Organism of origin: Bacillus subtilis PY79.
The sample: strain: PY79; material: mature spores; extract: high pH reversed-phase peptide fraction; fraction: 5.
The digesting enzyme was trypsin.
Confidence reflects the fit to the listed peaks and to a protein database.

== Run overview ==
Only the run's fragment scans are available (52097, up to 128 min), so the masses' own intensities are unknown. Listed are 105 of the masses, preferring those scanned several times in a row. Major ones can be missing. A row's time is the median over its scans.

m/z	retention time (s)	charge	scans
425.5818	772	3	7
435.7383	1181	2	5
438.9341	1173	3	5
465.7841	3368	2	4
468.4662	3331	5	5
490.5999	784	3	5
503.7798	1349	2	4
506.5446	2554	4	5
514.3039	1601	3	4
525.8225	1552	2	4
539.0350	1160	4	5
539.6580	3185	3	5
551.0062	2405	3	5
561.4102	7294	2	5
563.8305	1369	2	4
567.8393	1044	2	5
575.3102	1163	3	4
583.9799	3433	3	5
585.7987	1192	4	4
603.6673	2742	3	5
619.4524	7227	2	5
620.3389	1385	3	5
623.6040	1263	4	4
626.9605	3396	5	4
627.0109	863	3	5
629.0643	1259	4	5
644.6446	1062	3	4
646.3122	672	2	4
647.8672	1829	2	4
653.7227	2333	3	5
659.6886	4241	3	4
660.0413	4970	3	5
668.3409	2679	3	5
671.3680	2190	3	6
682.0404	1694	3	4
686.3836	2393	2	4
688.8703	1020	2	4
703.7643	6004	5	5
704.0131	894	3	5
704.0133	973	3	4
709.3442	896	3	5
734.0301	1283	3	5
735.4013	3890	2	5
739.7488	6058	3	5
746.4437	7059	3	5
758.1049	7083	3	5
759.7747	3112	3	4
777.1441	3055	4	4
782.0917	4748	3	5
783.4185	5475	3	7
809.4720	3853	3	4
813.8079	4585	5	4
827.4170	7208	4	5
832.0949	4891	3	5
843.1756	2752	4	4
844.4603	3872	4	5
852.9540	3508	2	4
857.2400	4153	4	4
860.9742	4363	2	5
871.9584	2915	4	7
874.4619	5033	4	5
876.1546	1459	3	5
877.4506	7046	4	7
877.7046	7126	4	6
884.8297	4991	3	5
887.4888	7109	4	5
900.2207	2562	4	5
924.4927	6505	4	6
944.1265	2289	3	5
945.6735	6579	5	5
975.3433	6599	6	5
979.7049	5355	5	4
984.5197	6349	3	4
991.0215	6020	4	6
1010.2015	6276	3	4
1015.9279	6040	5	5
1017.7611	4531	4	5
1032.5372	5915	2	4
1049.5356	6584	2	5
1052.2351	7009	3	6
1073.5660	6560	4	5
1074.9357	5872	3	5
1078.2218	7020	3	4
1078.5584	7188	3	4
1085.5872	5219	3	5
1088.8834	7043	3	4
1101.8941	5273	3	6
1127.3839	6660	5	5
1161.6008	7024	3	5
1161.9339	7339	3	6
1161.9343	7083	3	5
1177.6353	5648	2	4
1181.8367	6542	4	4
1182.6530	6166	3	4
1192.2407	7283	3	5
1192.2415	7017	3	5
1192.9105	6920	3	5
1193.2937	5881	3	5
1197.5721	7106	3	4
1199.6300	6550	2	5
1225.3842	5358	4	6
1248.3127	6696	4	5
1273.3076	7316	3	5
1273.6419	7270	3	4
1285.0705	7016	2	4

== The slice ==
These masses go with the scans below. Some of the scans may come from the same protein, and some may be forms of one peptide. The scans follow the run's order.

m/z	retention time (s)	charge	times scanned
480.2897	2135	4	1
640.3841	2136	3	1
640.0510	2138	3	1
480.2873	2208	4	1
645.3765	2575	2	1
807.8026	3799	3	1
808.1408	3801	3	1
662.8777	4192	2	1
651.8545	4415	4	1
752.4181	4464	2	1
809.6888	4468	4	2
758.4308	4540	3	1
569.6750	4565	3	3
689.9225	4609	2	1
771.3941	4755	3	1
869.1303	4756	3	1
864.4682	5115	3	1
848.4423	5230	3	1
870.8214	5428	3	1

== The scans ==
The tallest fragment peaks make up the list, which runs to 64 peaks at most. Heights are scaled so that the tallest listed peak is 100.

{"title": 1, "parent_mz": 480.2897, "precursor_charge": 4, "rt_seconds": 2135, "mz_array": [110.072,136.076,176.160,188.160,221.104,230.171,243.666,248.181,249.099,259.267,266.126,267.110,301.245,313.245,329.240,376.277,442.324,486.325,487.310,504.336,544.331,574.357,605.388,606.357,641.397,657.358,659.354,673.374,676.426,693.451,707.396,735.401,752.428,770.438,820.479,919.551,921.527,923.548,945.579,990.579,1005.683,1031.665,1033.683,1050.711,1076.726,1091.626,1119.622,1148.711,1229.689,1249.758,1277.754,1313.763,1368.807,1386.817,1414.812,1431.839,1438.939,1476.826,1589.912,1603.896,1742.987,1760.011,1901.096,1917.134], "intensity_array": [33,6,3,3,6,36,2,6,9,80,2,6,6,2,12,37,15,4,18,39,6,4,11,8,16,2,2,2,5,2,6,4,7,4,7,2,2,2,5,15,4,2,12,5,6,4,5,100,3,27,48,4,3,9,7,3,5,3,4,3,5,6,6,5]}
Assignment: [TMT6plex]-VLYAK[TMT6plex]DEHQK[TMT6plex], 99%
Interpreted peaks: [(1148.711, "b(6)+"), (1277.754, "b(7)+"), (504.336, "y(2)+"), (376.277, "y(1)+"), (230.171, "intact tag"), (110.072, "imm. H"), (1249.758, "a(7)+"), (487.310, "y(2)-NH3+"), (641.397, "y(3)+"), (442.324, "b(2)+"), (329.240, "b(1)+"), (1033.683, "b(5)+"), (605.388, "b(3)+"), (1386.817, "a(8)+"), (249.099, "internal EH-H2O"), (1414.812, "b(8)+"), (752.428, "y(4)-H2O+"), (136.076, "imm. Y"), (301.245, "a(1)+"), (707.396, "internal YAK[TMT6plex]D"), (544.331, "internal AK[TMT6plex]D"), (267.110, "internal EH"), (676.426, "b(4)+"), (770.438, "y(4)+"), (1589.912, "y(9)+"), (1313.763, "y(7)+"), (486.325, "y(2)-H2O+"), (1005.683, "a(5)+"), (1476.826, "y(8)+"), (673.374, "internal AK[TMT6plex]DE"), (266.126, "internal HQ")]

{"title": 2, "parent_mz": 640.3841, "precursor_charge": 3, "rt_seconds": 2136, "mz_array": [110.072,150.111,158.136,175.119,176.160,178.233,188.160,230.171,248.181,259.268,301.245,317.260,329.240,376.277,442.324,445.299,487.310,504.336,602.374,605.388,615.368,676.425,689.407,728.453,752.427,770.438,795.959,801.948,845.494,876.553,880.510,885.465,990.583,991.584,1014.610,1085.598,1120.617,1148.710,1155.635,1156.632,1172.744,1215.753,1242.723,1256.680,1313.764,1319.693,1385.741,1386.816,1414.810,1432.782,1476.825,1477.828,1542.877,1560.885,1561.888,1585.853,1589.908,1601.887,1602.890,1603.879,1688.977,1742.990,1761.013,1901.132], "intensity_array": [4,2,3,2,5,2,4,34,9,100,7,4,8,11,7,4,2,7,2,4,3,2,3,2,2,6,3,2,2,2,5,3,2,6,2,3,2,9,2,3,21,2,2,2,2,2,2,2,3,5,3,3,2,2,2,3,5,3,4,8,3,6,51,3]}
Assignment: [TMT6plex]-VLYAK[TMT6plex]DEHQK[TMT6plex] with an M+1 precursor, 99%
Interpreted peaks: [(230.171, "intact tag"), (376.277, "y(1)+"), (1148.710, "b(6)+"), (329.240, "b(1)+"), (504.336, "y(2)+"), (301.245, "a(1)+"), (442.324, "b(2)+"), (770.438, "y(4)+"), (1589.908, "y(9)+"), (110.072, "imm. H"), (605.388, "b(3)+"), (1477.828, "y(8)+ M+1"), (1414.810, "b(8)+"), (1476.825, "y(8)+"), (885.465, "y(5)+"), (1386.816, "a(8)+"), (752.427, "y(4)-H2O+"), (1313.764, "y(7)+"), (1542.877, "b(9)+"), (487.310, "y(2)-NH3+"), (1242.723, "y(6)+"), (676.425, "b(4)+")]

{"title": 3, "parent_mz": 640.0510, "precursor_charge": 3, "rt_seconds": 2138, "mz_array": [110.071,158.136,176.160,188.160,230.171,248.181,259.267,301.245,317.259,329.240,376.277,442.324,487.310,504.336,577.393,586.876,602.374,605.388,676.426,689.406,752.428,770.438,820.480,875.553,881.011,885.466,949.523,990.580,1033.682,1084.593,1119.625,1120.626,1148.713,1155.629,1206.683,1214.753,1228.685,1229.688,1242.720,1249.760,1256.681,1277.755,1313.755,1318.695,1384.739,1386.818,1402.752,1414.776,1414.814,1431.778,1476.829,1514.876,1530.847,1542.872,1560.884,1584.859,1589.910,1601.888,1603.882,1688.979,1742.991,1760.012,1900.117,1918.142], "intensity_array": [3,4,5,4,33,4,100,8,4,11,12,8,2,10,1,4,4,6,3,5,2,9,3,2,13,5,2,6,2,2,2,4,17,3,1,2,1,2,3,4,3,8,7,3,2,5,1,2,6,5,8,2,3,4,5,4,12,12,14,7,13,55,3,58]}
Same neutral mass as scan 1, at another charge and at about the same time. Shared peaks include scan 1's b(7)+, b(8)+, y(1)+, y(2)+, y(4)+, y(7)+, y(8)+ and y(9)+.
Assignment: [TMT6plex]-VLYAK[TMT6plex]DEHQK[TMT6plex], 99%
Interpreted peaks: [(1918.142, "parent+"), (230.171, "intact tag"), (1148.713, "b(6)+"), (1589.910, "y(9)+"), (376.277, "y(1)+"), (329.240, "b(1)+"), (504.336, "y(2)+"), (770.438, "y(4)+"), (1277.755, "b(7)+"), (1476.829, "y(8)+"), (442.324, "b(2)+"), (301.245, "a(1)+"), (1313.755, "y(7)+"), (1414.814, "b(8)+"), (605.388, "b(3)+"), (1386.818, "a(8)+"), (885.466, "y(5)+"), (1542.872, "b(9)+"), (1249.760, "a(7)+"), (1242.720, "y(6)+"), (676.426, "b(4)+"), (110.071, "imm. H"), (487.310, "y(2)-NH3+"), (1033.682, "b(5)+"), (752.428, "y(4)-H2O+"), (1514.876, "a(9)+"), (577.393, "a(3)+")]

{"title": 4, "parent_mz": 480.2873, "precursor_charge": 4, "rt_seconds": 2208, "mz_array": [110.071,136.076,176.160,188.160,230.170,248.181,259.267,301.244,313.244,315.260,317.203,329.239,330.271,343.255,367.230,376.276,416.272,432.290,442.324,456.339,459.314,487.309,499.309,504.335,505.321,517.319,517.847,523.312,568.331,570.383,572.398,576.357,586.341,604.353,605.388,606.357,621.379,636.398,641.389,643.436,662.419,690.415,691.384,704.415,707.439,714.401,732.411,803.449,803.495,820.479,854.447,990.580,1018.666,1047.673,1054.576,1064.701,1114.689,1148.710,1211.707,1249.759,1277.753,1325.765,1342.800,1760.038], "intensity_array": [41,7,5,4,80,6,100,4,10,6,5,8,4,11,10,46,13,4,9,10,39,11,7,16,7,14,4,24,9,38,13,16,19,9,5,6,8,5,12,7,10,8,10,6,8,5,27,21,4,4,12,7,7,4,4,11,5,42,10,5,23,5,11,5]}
Same precursor as scan 1. Shared peaks include that scan's b(1)+, b(2)+, b(3)+, b(6)+, b(7)+, y(1)+, y(2)+ and y(3)+.
Assignment: [TMT6plex]-VLYAK[TMT6plex]DEHQK[TMT6plex], 99%
Interpreted peaks: [(230.170, "intact tag"), (376.276, "y(1)+"), (1148.710, "b(6)+"), (110.071, "imm. H"), (1277.753, "b(7)+"), (504.335, "y(2)+"), (641.389, "y(3)+"), (487.309, "y(2)-NH3+"), (442.324, "b(2)+"), (329.239, "b(1)+"), (136.076, "imm. Y"), (1249.759, "a(7)+"), (605.388, "b(3)+"), (301.244, "a(1)+")]
Looks chimeric with: [TMT6plex]-SVTSQAIM[Oxidation]K[TMT6plex]/3 at m/z 480.28, with b(2)+ 416.272, b(3)+ 517.319, y(2)+ 523.312, b(4)+ 604.353, y(3)+ 636.398, b(5)+ 732.411, b(6)+ 803.449

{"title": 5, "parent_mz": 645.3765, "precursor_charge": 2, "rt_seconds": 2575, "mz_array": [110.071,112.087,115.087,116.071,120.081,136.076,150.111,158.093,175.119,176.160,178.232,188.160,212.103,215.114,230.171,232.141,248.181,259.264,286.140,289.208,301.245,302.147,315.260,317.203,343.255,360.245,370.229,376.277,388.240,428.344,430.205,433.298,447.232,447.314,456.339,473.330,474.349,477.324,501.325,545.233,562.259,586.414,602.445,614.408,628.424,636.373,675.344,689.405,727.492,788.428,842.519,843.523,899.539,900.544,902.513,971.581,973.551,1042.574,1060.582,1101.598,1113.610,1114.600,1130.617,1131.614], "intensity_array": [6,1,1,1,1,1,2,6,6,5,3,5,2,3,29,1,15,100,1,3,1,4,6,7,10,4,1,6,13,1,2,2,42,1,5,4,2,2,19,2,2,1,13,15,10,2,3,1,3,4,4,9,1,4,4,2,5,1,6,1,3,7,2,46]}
Assignment: [TMT6plex]-SAIIIDGASGR with an M+1 precursor, 99%
Interpreted peaks: [(447.232, "y(5)+"), (230.171, "intact tag"), (501.325, "b(3)+"), (614.408, "b(4)+"), (388.240, "b(2)+"), (843.523, "b(6)+ M+1"), (317.203, "b(1)+"), (175.119, "y(1)+"), (158.093, "y(1)-NH3+"), (473.330, "a(3)+"), (900.544, "b(7)+ M+1"), (360.245, "a(2)+"), (842.519, "b(6)+"), (788.428, "y(8)+"), (302.147, "y(3)-NH3+"), (289.208, "a(1)+"), (675.344, "y(7)+"), (727.492, "b(5)+"), (215.114, "y(2)-NH3+"), (430.205, "y(5)-NH3+"), (562.259, "y(6)+"), (545.233, "y(6)-NH3+"), (112.087, "imm. R-NH3"), (586.414, "a(4)+"), (899.539, "b(7)+"), (370.229, "b(2)-H2O+"), (286.140, "internal IDG"), (232.141, "y(2)+")]

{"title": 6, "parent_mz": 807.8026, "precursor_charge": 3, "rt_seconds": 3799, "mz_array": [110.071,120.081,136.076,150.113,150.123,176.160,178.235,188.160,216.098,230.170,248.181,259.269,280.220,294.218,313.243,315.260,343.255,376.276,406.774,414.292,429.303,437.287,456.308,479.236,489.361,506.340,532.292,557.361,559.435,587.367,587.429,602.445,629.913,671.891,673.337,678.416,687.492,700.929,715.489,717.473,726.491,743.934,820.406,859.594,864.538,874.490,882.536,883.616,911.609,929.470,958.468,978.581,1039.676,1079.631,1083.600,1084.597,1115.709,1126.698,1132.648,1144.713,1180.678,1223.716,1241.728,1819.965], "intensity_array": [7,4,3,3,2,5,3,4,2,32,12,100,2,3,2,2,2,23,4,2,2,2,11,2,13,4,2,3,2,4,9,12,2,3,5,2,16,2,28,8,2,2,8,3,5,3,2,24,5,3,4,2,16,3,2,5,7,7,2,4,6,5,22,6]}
Assignment: [TMT6plex]-K[TMT6plex]QPVQSN[Deamidated]TTNFDILK[TMT6plex], 99%
Interpreted peaks: [(230.170, "intact tag"), (715.489, "b(2)+"), (883.616, "a(4)+"), (376.276, "y(1)+"), (1241.728, "b(7)+"), (687.492, "a(2)+"), (1039.676, "b(5)+"), (489.361, "y(2)+"), (602.445, "y(3)+"), (456.308, "b(4)++"), (587.429, "b(1)+"), (717.473, "y(4)+"), (1126.698, "b(6)+"), (1180.678, "y(8)+"), (1819.965, "b(12)+"), (1223.716, "b(7)-H2O+"), (864.538, "y(5)+"), (911.609, "b(4)+"), (406.774, "b(3)++"), (120.081, "imm. F"), (294.218, "b(1)++"), (1079.631, "y(7)+"), (671.891, "b(8)++"), (559.435, "a(1)+"), (978.581, "y(6)+"), (216.098, "internal QS")]

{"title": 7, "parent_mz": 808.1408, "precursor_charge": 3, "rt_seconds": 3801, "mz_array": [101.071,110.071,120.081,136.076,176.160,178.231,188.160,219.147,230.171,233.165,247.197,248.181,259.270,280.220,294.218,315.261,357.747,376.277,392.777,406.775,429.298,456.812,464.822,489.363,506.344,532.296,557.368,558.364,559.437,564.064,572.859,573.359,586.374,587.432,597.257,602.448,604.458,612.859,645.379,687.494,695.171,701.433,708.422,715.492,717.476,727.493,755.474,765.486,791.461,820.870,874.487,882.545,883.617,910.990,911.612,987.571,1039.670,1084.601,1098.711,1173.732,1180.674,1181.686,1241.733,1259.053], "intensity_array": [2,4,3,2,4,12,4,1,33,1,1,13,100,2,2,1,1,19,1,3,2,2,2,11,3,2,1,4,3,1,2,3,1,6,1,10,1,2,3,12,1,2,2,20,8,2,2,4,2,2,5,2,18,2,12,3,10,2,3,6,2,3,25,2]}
Assignment: [TMT6plex]-K[TMT6plex]QPVQSN[Deamidated]TTNFDILK[TMT6plex] with an M+1 precursor, 80%; or [TMT6plex]-K[TMT6plex]QPVQSNTTNFDILK[TMT6plex] with an M+2 precursor, 10%; or something unlisted, 10%
A deamidated peptide is hard to tell from a heavier isotope of the unmodified one.
Interpreted peaks for the first candidate: [(230.171, "intact tag"), (1241.733, "b(7)+"), (715.492, "b(2)+"), (376.277, "y(1)+"), (883.617, "a(4)+"), (687.494, "a(2)+"), (911.612, "b(4)+"), (489.363, "y(2)+"), (1039.670, "b(5)+"), (602.448, "y(3)+"), (717.476, "y(4)+"), (587.432, "b(1)+"), (1181.686, "y(8)+ M+1"), (120.081, "imm. F"), (406.775, "b(3)++"), (559.437, "a(1)+"), (1180.674, "y(8)+"), (294.218, "b(1)++"), (101.071, "imm. Q"), (612.859, "b(7)-NH3++")]

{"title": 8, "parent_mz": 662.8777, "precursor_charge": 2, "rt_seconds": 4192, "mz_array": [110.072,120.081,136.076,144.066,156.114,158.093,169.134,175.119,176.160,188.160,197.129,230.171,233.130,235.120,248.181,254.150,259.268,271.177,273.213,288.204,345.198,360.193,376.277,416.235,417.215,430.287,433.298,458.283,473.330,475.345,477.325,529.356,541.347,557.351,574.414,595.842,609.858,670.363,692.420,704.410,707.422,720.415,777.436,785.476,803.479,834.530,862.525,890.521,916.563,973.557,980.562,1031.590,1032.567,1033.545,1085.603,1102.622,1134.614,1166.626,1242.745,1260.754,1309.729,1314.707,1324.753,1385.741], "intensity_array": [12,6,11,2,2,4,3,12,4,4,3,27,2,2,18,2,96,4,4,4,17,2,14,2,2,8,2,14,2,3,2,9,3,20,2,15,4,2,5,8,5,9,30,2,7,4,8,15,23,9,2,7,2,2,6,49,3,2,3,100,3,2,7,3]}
Assignment: [TMT6plex]-DLVYGLM[Oxidation]LR, 99%
Interpreted peaks: [(777.436, "b(5)+"), (230.171, "intact tag"), (916.563, "y(8)-CH4SO+"), (557.351, "b(3)+"), (345.198, "b(1)+"), (890.521, "b(6)+"), (458.283, "b(2)+"), (175.119, "y(1)+"), (136.076, "imm. Y"), (720.415, "b(4)+"), (973.557, "b(7)-CH4SO+"), (529.356, "a(3)+"), (704.410, "y(6)-CH4SO+"), (430.287, "a(2)+"), (862.525, "a(6)+"), (1324.753, "parent+"), (803.479, "y(7)-CH4SO+"), (692.420, "a(4)+"), (271.177, "y(2)-NH3+"), (288.204, "y(2)+"), (158.093, "y(1)-NH3+"), (541.347, "y(5)-CH4SO+"), (980.562, "y(8)+")]

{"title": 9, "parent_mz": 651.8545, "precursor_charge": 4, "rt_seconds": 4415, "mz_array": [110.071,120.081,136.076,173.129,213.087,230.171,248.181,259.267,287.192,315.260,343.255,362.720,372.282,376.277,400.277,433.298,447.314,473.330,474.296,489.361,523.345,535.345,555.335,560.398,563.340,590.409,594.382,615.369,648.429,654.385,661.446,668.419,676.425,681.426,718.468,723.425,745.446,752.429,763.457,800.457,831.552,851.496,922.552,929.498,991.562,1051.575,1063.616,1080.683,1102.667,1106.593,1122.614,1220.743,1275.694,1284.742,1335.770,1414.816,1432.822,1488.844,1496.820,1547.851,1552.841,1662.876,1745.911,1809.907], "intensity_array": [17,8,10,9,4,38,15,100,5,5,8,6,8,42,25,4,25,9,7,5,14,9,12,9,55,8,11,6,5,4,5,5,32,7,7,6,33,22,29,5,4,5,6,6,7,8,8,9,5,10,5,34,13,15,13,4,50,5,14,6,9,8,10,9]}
Assignment: [TMT6plex]-IPDIVGHM[Oxidation]EIM[Oxidation]FNNATIAK[TMT6plex], 90%
Interpreted peaks: [(376.277, "y(1)+"), (230.171, "intact tag"), (447.314, "y(2)+"), (110.071, "imm. H"), (555.335, "b(3)+"), (560.398, "y(3)+"), (343.255, "b(1)+"), (120.081, "imm. F"), (668.419, "b(4)+"), (315.260, "a(1)+"), (661.446, "y(4)+")]

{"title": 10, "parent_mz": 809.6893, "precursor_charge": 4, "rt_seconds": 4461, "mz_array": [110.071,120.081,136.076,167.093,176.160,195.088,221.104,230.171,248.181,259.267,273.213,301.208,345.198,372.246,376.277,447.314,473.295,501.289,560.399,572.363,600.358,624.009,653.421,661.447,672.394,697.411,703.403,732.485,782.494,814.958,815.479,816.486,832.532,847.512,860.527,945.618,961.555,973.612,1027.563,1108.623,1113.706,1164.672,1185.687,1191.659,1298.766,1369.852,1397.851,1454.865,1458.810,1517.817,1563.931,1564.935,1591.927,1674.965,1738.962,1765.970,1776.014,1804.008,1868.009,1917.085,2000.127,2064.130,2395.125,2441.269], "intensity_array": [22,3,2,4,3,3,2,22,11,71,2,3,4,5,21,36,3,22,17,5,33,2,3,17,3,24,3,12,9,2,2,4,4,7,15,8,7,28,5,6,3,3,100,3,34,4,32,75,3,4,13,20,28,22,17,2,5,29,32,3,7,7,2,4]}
Assignment: [TMT6plex]-DASK[TMT6plex]IPDIVGHM[Oxidation]EIM[Oxidation]FNDATIAK[TMT6plex], 99%
Interpreted peaks: [(1185.687, "b(7)+"), (1454.865, "b(10)+"), (447.314, "y(2)+"), (1298.766, "b(8)+"), (1868.009, "b(13)+"), (1397.851, "b(9)+"), (1804.008, "b(13)-CH4SO+"), (1591.927, "b(11)+"), (973.612, "b(5)+"), (110.071, "imm. H"), (230.171, "intact tag"), (1674.965, "b(12)-CH4SO+"), (376.277, "y(1)+"), (1564.935, "a(11)+ M+1"), (1738.962, "b(12)+"), (560.399, "y(3)+"), (661.447, "y(4)+"), (860.527, "b(4)+"), (1563.931, "a(11)+"), (732.485, "y(5)+"), (945.618, "a(5)+"), (847.512, "y(6)+"), (961.555, "y(7)+"), (2064.130, "b(15)-CH4SO+"), (1108.623, "y(8)+"), (167.093, "internal GH-CO"), (345.198, "b(1)+"), (832.532, "a(4)+"), (1369.852, "a(9)+"), (120.081, "imm. F"), (1191.659, "y(9)-CH4SO+"), (1917.085, "b(14)-CH4SO+"), (195.088, "internal GH")]

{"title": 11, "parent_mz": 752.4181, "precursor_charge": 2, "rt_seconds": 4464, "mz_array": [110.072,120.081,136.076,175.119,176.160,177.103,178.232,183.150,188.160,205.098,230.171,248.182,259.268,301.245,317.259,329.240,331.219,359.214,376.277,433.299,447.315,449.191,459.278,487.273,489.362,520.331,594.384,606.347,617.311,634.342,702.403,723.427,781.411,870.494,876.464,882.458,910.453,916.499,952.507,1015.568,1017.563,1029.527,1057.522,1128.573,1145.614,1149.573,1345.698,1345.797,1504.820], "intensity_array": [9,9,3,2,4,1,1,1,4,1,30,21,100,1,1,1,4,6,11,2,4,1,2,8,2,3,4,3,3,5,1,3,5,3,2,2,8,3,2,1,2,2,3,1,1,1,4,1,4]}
Assignment: [TMT6plex]-EQFFEFAK[TMT6plex], 99%
Interpreted peaks: [(230.171, "intact tag"), (376.277, "y(1)+"), (120.081, "imm. F"), (910.453, "b(5)+"), (487.273, "b(2)+"), (359.214, "b(1)+"), (634.342, "b(3)+"), (781.411, "b(4)+"), (447.315, "y(2)+"), (331.219, "a(1)+"), (594.384, "y(3)+"), (606.347, "a(3)+"), (870.494, "y(5)+"), (617.311, "b(3)-NH3+"), (1057.522, "b(6)+"), (723.427, "y(4)+"), (882.458, "a(5)+"), (1017.563, "y(6)+"), (459.278, "a(2)+"), (1029.527, "a(6)+"), (1145.614, "y(7)+")]

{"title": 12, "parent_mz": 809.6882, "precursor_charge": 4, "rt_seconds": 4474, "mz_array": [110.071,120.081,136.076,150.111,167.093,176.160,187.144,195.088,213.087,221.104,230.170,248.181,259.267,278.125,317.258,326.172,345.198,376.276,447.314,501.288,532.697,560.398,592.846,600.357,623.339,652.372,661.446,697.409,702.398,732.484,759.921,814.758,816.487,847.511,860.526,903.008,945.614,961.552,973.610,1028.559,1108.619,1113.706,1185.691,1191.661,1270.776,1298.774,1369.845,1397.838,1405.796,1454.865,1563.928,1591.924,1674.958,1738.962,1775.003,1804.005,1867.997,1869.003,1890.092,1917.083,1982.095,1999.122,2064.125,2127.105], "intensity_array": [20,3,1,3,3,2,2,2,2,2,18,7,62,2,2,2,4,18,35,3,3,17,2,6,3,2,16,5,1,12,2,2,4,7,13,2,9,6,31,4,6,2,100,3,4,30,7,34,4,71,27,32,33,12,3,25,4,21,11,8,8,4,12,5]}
Same precursor as scan 10 and at about the same time. Shared peaks include scan 10's y(1)+, y(2)+, y(3)+, y(4)+, y(5)+, y(6)+, y(7)+ and y(8)+.
Assignment: [TMT6plex]-DASK[TMT6plex]IPDIVGHM[Oxidation]EIM[Oxidation]FNDATIAK[TMT6plex], 99%
Interpreted peaks: [(1185.691, "b(7)+"), (1454.865, "b(10)+"), (447.314, "y(2)+"), (1397.838, "b(9)+"), (1674.958, "b(12)-CH4SO+"), (1591.924, "b(11)+"), (973.610, "b(5)+"), (1298.774, "b(8)+"), (1563.928, "a(11)+"), (1804.005, "b(13)-CH4SO+"), (110.071, "imm. H"), (376.276, "y(1)+"), (230.170, "intact tag"), (560.398, "y(3)+"), (661.446, "y(4)+"), (860.526, "b(4)+"), (2064.125, "b(15)-CH4SO+"), (1738.962, "b(12)+"), (732.484, "y(5)+"), (945.614, "a(5)+"), (1917.083, "b(14)-CH4SO+"), (847.511, "y(6)+"), (1369.845, "a(9)+"), (1108.619, "y(8)+"), (961.552, "y(7)+"), (1270.776, "a(8)+"), (1867.997, "b(13)+"), (345.198, "b(1)+"), (120.081, "imm. F"), (623.339, "b(13)+++"), (167.093, "internal GH-CO"), (1191.661, "y(9)-CH4SO+"), (326.172, "internal IPD"), (195.088, "internal GH"), (213.087, "internal PD")]

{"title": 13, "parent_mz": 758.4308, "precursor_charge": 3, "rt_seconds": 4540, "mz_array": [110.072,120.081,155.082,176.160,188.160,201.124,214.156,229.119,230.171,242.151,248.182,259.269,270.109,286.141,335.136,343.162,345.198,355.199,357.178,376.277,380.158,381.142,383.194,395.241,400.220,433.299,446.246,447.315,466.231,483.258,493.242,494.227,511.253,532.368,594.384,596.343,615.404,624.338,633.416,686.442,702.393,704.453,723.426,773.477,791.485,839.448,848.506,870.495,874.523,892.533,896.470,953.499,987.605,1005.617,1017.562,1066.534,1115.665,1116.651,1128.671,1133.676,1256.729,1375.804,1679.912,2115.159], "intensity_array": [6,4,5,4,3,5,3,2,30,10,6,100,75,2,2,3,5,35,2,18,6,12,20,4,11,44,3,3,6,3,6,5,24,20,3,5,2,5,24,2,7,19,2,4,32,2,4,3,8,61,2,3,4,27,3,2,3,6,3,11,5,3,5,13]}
Against scan 11, the neutral mass is about 769.45 Da heavier. Shared peaks include scan 11's y(1)+, y(2)+, y(3)+, y(4)+, y(5)+ and y(6)+. Shifted by that mass: that scan's b(1)+ to 1128.671 (b(6)+ here), b(2)+ to 1256.729 (b(7)+ here), b(5)+ to 1679.912 (b(10)+ here).
Assignment: [TMT6plex]-DTPVK[TMT6plex]EQFFEFAK[TMT6plex], 90%
Interpreted peaks: [(230.171, "intact tag"), (376.277, "y(1)+"), (345.198, "b(1)+"), (1256.729, "b(7)+"), (1679.912, "b(10)+"), (120.081, "imm. F"), (870.495, "y(5)+"), (594.384, "y(3)+"), (447.315, "y(2)+"), (1128.671, "b(6)+"), (1017.562, "y(6)+"), (446.246, "b(2)+"), (723.426, "y(4)+")]

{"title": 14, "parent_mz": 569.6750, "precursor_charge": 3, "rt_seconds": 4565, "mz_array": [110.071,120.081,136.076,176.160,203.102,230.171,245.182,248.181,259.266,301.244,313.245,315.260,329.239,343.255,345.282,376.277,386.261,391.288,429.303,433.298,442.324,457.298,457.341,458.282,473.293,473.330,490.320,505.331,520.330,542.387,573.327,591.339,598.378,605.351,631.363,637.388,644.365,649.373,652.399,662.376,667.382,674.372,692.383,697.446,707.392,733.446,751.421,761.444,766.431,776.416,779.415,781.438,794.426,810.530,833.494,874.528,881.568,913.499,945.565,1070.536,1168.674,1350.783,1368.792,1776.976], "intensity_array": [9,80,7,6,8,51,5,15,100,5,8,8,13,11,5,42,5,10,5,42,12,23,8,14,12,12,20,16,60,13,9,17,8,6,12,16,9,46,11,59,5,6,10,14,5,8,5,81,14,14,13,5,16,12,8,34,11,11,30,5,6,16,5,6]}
Assignment: [TMT6plex]-IM[Oxidation]TAVLAIESGK[TMT6plex], 99%
Interpreted peaks: [(761.444, "b(5)+"), (520.330, "y(3)+"), (662.376, "b(4)+"), (230.171, "intact tag"), (649.373, "y(4)+"), (433.298, "y(2)+"), (376.277, "y(1)+"), (874.528, "b(6)+"), (945.565, "b(7)+"), (591.339, "b(3)+"), (697.446, "b(5)-CH4SO+"), (810.530, "b(6)-CH4SO+"), (631.363, "y(4)-H2O+"), (881.568, "b(7)-CH4SO+"), (343.255, "b(1)+"), (644.365, "b(4)-H2O+"), (573.327, "b(3)-H2O+"), (315.260, "a(1)+"), (733.446, "a(5)+"), (598.378, "b(4)-CH4SO+"), (833.494, "y(6)+"), (674.372, "y(11)-NH3++")]

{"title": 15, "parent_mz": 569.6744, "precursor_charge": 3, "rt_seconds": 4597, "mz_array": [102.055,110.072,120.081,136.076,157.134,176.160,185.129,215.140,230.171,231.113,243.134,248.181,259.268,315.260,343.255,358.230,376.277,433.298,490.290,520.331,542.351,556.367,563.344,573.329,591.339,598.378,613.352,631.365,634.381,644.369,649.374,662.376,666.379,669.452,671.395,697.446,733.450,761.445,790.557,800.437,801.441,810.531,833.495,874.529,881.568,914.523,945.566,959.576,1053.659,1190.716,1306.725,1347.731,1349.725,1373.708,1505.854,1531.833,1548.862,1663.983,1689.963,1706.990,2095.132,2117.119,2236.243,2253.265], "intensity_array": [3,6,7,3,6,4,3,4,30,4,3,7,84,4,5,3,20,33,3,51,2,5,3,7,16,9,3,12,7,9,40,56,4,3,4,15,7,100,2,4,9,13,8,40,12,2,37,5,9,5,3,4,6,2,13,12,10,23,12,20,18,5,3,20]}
The same precursor as scan 14. Recurring here: that scan's b(5)+, b(6)+, b(7)+, y(1)+, y(2)+, y(3)+, y(4)+ and y(6)+.
Assignment: [TMT6plex]-IM[Oxidation]TAVLAIESGK[TMT6plex], 99%
Interpreted peaks: [(761.445, "b(5)+"), (662.376, "b(4)+"), (520.331, "y(3)+"), (649.374, "y(4)+"), (874.529, "b(6)+"), (945.566, "b(7)+"), (433.298, "y(2)+"), (230.171, "intact tag"), (376.277, "y(1)+"), (591.339, "b(3)+"), (697.446, "b(5)-CH4SO+"), (810.531, "b(6)-CH4SO+"), (881.568, "b(7)-CH4SO+"), (631.365, "y(4)-H2O+"), (598.378, "b(4)-CH4SO+"), (644.369, "b(4)-H2O+"), (833.495, "y(6)+"), (733.450, "a(5)+"), (634.381, "a(4)+"), (573.329, "b(3)-H2O+"), (157.134, "internal LA-CO"), (343.255, "b(1)+"), (315.260, "a(1)+"), (1347.731, "y(11)-NH3+"), (215.140, "internal IE-CO"), (490.290, "b(2)+"), (185.129, "internal LA"), (563.344, "a(3)+"), (243.134, "internal IE"), (102.055, "imm. E")]

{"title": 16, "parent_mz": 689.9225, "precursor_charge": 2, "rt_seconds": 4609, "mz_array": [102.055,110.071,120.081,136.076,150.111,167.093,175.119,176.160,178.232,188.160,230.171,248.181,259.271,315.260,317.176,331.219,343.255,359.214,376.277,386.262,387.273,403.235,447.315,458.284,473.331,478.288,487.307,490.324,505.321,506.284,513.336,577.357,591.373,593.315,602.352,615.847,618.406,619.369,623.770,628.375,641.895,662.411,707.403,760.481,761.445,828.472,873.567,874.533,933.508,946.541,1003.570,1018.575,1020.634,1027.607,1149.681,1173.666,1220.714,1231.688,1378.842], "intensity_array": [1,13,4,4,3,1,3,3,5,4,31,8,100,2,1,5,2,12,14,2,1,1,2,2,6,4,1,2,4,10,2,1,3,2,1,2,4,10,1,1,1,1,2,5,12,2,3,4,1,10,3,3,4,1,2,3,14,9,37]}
Assignment: [TMT6plex]-EFLAALEK[TMT6plex], 99%
Interpreted peaks: [(1378.842, "parent+"), (230.171, "intact tag"), (376.277, "y(1)+"), (761.445, "b(5)+"), (359.214, "b(1)+"), (506.284, "b(2)+"), (619.369, "b(3)+"), (760.481, "y(5)+"), (331.219, "a(1)+"), (505.321, "y(2)+"), (618.406, "y(3)+"), (1020.634, "y(7)+"), (874.533, "b(6)+"), (478.288, "a(2)+"), (120.081, "imm. F"), (1003.570, "b(7)+"), (873.567, "y(6)+"), (591.373, "a(3)+"), (487.307, "y(2)-H2O+"), (102.055, "imm. E"), (403.235, "internal FLAA")]

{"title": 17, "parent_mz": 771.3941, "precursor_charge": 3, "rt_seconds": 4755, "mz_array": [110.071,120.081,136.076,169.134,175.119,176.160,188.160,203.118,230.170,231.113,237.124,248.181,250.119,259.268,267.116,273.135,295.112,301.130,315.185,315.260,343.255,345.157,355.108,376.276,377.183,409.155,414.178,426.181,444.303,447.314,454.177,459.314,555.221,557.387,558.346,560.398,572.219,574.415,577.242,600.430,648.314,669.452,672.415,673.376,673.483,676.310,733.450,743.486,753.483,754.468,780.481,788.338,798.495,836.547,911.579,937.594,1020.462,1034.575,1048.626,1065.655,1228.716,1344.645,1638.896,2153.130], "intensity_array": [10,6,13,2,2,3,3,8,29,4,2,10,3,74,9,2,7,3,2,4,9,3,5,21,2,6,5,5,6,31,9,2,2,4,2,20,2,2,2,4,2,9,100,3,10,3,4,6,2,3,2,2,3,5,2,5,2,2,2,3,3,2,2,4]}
Assignment: M[Oxidation]FNYVFEHYQTYLIAK[TMT6plex], 99%
Interpreted peaks: [(447.314, "y(2)+"), (230.170, "intact tag"), (376.276, "y(1)+"), (560.398, "y(3)+"), (136.076, "imm. Y"), (110.071, "imm. H"), (673.483, "y(4)+"), (267.116, "a(2)+"), (295.112, "b(2)+"), (409.155, "b(3)+"), (120.081, "imm. F"), (836.547, "y(5)+"), (937.594, "y(6)+"), (414.178, "internal FEH"), (231.113, "b(2)-CH4SO+"), (1065.655, "y(7)+"), (1228.716, "y(8)+"), (345.157, "b(3)-CH4SO+"), (572.219, "b(4)+"), (1020.462, "b(8)-CH4SO+"), (377.183, "internal NYV"), (1048.626, "y(7)-NH3+"), (577.242, "internal FEHY")]

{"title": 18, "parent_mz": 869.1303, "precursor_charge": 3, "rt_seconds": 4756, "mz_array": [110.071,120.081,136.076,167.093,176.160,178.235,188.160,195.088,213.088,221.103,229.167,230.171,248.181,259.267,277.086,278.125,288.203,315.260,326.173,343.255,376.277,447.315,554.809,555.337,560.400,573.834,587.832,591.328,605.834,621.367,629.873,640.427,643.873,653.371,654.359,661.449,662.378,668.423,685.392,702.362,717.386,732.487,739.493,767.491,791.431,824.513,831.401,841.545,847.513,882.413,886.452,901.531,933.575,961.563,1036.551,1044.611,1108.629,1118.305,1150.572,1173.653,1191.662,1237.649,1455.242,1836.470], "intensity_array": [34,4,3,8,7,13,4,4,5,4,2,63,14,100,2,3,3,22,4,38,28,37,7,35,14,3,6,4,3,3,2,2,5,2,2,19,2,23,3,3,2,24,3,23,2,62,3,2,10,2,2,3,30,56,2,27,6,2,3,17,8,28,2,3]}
Compared with scan 12, this peptide measures about 630.35 Da lighter. The peaks in common include that scan's y(1)+, y(2)+, y(3)+, y(4)+, y(5)+, y(6)+ and y(8)+. Shifted by that mass: scan 12's b(5)+ to 343.255 (b(1)+ here), b(7)+ to 555.337 (b(3)+ here), b(8)+ to 668.423 (b(4)+ here), b(9)+ to 767.491 (b(5)+ here), b(10)+ to 824.513 (b(6)+ here).
Assignment: [TMT6plex]-IPDIVGHM[Oxidation]EIM[Oxidation]FNDATIAK[TMT6plex], 99%
Interpreted peaks: [(230.171, "intact tag"), (824.513, "b(6)+"), (961.563, "b(7)+"), (343.255, "b(1)+"), (447.315, "y(2)+"), (555.337, "b(3)+"), (110.071, "imm. H"), (933.575, "a(7)+"), (1237.649, "b(9)+"), (376.277, "y(1)+"), (1044.611, "b(8)-CH4SO+"), (732.487, "y(5)+"), (767.491, "b(5)+"), (668.423, "b(4)+"), (315.260, "a(1)+"), (661.449, "y(4)+"), (1173.653, "b(9)-CH4SO+"), (560.400, "y(3)+"), (847.513, "y(6)+"), (1191.662, "y(9)-CH4SO+"), (167.093, "internal GH-CO"), (554.809, "b(8)++"), (1108.629, "y(8)+"), (213.088, "internal PD"), (120.081, "imm. F"), (195.088, "internal GH"), (326.173, "internal PDI"), (739.493, "a(5)+"), (277.086, "internal M[Oxidation]E"), (640.427, "a(4)+")]

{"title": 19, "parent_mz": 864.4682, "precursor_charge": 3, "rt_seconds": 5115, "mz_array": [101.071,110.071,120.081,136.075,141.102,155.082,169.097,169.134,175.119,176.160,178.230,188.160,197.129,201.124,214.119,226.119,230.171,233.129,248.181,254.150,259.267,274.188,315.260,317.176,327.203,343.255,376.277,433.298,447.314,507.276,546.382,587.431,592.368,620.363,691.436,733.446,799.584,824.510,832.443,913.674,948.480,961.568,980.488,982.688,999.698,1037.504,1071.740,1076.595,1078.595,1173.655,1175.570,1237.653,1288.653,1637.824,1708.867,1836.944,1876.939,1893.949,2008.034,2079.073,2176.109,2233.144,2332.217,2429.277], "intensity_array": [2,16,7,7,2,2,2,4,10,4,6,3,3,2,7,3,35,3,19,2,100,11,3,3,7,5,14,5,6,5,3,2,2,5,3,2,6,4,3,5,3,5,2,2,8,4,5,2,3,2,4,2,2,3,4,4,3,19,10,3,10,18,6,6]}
Assignment: [TMT6plex]-IPDIVGHM[Oxidation]EIMFNDATIAK[TMT6plex] with an M+2 precursor, 60%; or [TMT6plex]-IPDIVGHMEIM[Oxidation]FNDATIAK[TMT6plex] with an M+2 precursor, 5%; or something unlisted, 35%
Localization is not certain.
Interpreted peaks for the first candidate: [(230.171, "intact tag"), (110.071, "imm. H"), (376.277, "y(1)+"), (120.081, "imm. F"), (447.314, "y(2)+"), (961.568, "b(7)+"), (343.255, "b(1)+"), (824.510, "b(6)+"), (2079.073, "b(17)-CH4SO+"), (315.260, "a(1)+"), (1173.655, "b(9)-CH4SO+"), (1237.653, "b(9)+")]

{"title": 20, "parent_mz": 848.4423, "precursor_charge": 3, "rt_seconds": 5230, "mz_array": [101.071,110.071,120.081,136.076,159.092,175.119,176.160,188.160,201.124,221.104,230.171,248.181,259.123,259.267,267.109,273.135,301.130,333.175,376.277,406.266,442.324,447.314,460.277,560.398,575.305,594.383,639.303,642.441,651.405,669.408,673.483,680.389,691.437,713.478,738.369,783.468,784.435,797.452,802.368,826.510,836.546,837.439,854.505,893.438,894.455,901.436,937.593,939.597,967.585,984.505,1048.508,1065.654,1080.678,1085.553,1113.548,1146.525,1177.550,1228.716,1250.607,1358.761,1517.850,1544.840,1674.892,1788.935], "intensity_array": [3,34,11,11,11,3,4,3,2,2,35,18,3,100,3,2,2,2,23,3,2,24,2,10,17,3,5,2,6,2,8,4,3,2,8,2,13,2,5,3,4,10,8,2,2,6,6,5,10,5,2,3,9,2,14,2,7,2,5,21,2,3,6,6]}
Assignment: [TMT6plex]-M[Oxidation]FN[Deamidated]YVFEHYQTYLIAK[TMT6plex] with an M+1 precursor, 90%
Interpreted peaks: [(230.171, "intact tag"), (110.071, "imm. H"), (447.314, "y(2)+"), (376.277, "y(1)+"), (575.305, "b(3)-CH4SO+"), (1113.548, "b(7)-CH4SO+"), (120.081, "imm. F"), (136.076, "imm. Y"), (560.398, "y(3)+"), (837.439, "b(5)-CH4SO+"), (738.369, "b(4)-CH4SO+"), (673.483, "y(4)+"), (1177.550, "b(7)+"), (901.436, "b(5)+"), (937.593, "y(6)+"), (1250.607, "b(8)-CH4SO+"), (984.505, "b(6)-CH4SO+"), (802.368, "b(4)+"), (639.303, "b(3)+"), (836.546, "y(5)+"), (1065.654, "y(7)+"), (101.071, "imm. Q"), (1048.508, "b(6)+"), (460.277, "b(2)-CH4SO+"), (1228.716, "y(8)+")]

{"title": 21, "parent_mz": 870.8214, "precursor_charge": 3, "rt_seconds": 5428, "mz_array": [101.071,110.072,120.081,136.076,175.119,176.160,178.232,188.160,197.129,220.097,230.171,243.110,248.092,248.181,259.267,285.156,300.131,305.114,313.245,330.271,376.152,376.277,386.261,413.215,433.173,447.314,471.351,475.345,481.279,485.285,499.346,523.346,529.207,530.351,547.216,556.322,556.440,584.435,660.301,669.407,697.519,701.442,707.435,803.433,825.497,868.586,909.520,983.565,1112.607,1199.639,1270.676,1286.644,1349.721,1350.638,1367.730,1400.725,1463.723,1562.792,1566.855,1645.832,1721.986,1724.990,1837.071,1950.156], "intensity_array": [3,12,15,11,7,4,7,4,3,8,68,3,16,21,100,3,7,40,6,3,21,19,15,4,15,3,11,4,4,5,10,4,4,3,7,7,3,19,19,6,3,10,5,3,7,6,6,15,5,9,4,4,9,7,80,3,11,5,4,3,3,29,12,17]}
Assignment: not identified

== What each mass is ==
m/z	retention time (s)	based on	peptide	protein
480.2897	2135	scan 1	[TMT6plex]-VLYAK[TMT6plex]DEHQK[TMT6plex]	dacB
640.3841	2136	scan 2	[TMT6plex]-VLYAK[TMT6plex]DEHQK[TMT6plex] with an M+1 precursor	dacB
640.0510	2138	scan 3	[TMT6plex]-VLYAK[TMT6plex]DEHQK[TMT6plex]	dacB
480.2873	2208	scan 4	[TMT6plex]-VLYAK[TMT6plex]DEHQK[TMT6plex]	dacB
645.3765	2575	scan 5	[TMT6plex]-SAIIIDGASGR with an M+1 precursor	dacB
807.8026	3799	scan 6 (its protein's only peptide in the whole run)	[TMT6plex]-K[TMT6plex]QPVQSN[Deamidated]TTNFDILK[TMT6plex]	gpsB (rests on one peptide)
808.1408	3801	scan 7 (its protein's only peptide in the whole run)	[TMT6plex]-K[TMT6plex]QPVQSN[Deamidated]TTNFDILK[TMT6plex] with an M+1 precursor (uncertain)	gpsB (rests on one peptide)
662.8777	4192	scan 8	[TMT6plex]-DLVYGLM[Oxidation]LR	dacB
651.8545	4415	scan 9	[TMT6plex]-IPDIVGHM[Oxidation]EIM[Oxidation]FNNATIAK[TMT6plex]	a variant or close relative of dacB
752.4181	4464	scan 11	[TMT6plex]-EQFFEFAK[TMT6plex]	bsdC
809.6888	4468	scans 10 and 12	[TMT6plex]-DASK[TMT6plex]IPDIVGHM[Oxidation]EIM[Oxidation]FNDATIAK[TMT6plex]	dacB
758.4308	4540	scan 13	[TMT6plex]-DTPVK[TMT6plex]EQFFEFAK[TMT6plex]	bsdC
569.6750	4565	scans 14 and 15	[TMT6plex]-IM[Oxidation]TAVLAIESGK[TMT6plex]	dacB
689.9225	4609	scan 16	[TMT6plex]-EFLAALEK[TMT6plex]	bsdC
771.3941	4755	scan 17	M[Oxidation]FNYVFEHYQTYLIAK[TMT6plex]	dacB
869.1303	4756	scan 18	[TMT6plex]-IPDIVGHM[Oxidation]EIM[Oxidation]FNDATIAK[TMT6plex]	dacB
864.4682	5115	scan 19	[TMT6plex]-IPDIVGHM[Oxidation]EIMFNDATIAK[TMT6plex] with an M+2 precursor (uncertain)	dacB, if the peptide is right
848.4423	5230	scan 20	[TMT6plex]-M[Oxidation]FN[Deamidated]YVFEHYQTYLIAK[TMT6plex] with an M+1 precursor	dacB
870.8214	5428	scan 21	unassigned	-

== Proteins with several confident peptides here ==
- Scans 1, 2, 3, 4, 5, 8, 9, 10, 12, 14, 15, 17, 18 and 20: 8 peptides of D-alanyl-D-alanine carboxypeptidase DacB (dacB, P35150) or of its close relatives. Scan 19 may belong here too.
- Scans 11, 13 and 16: 3 peptides of Phenolic acid decarboxylase (bsdC, P94405). These scans cover residues 8-15 and 82-94 of its 473 residues.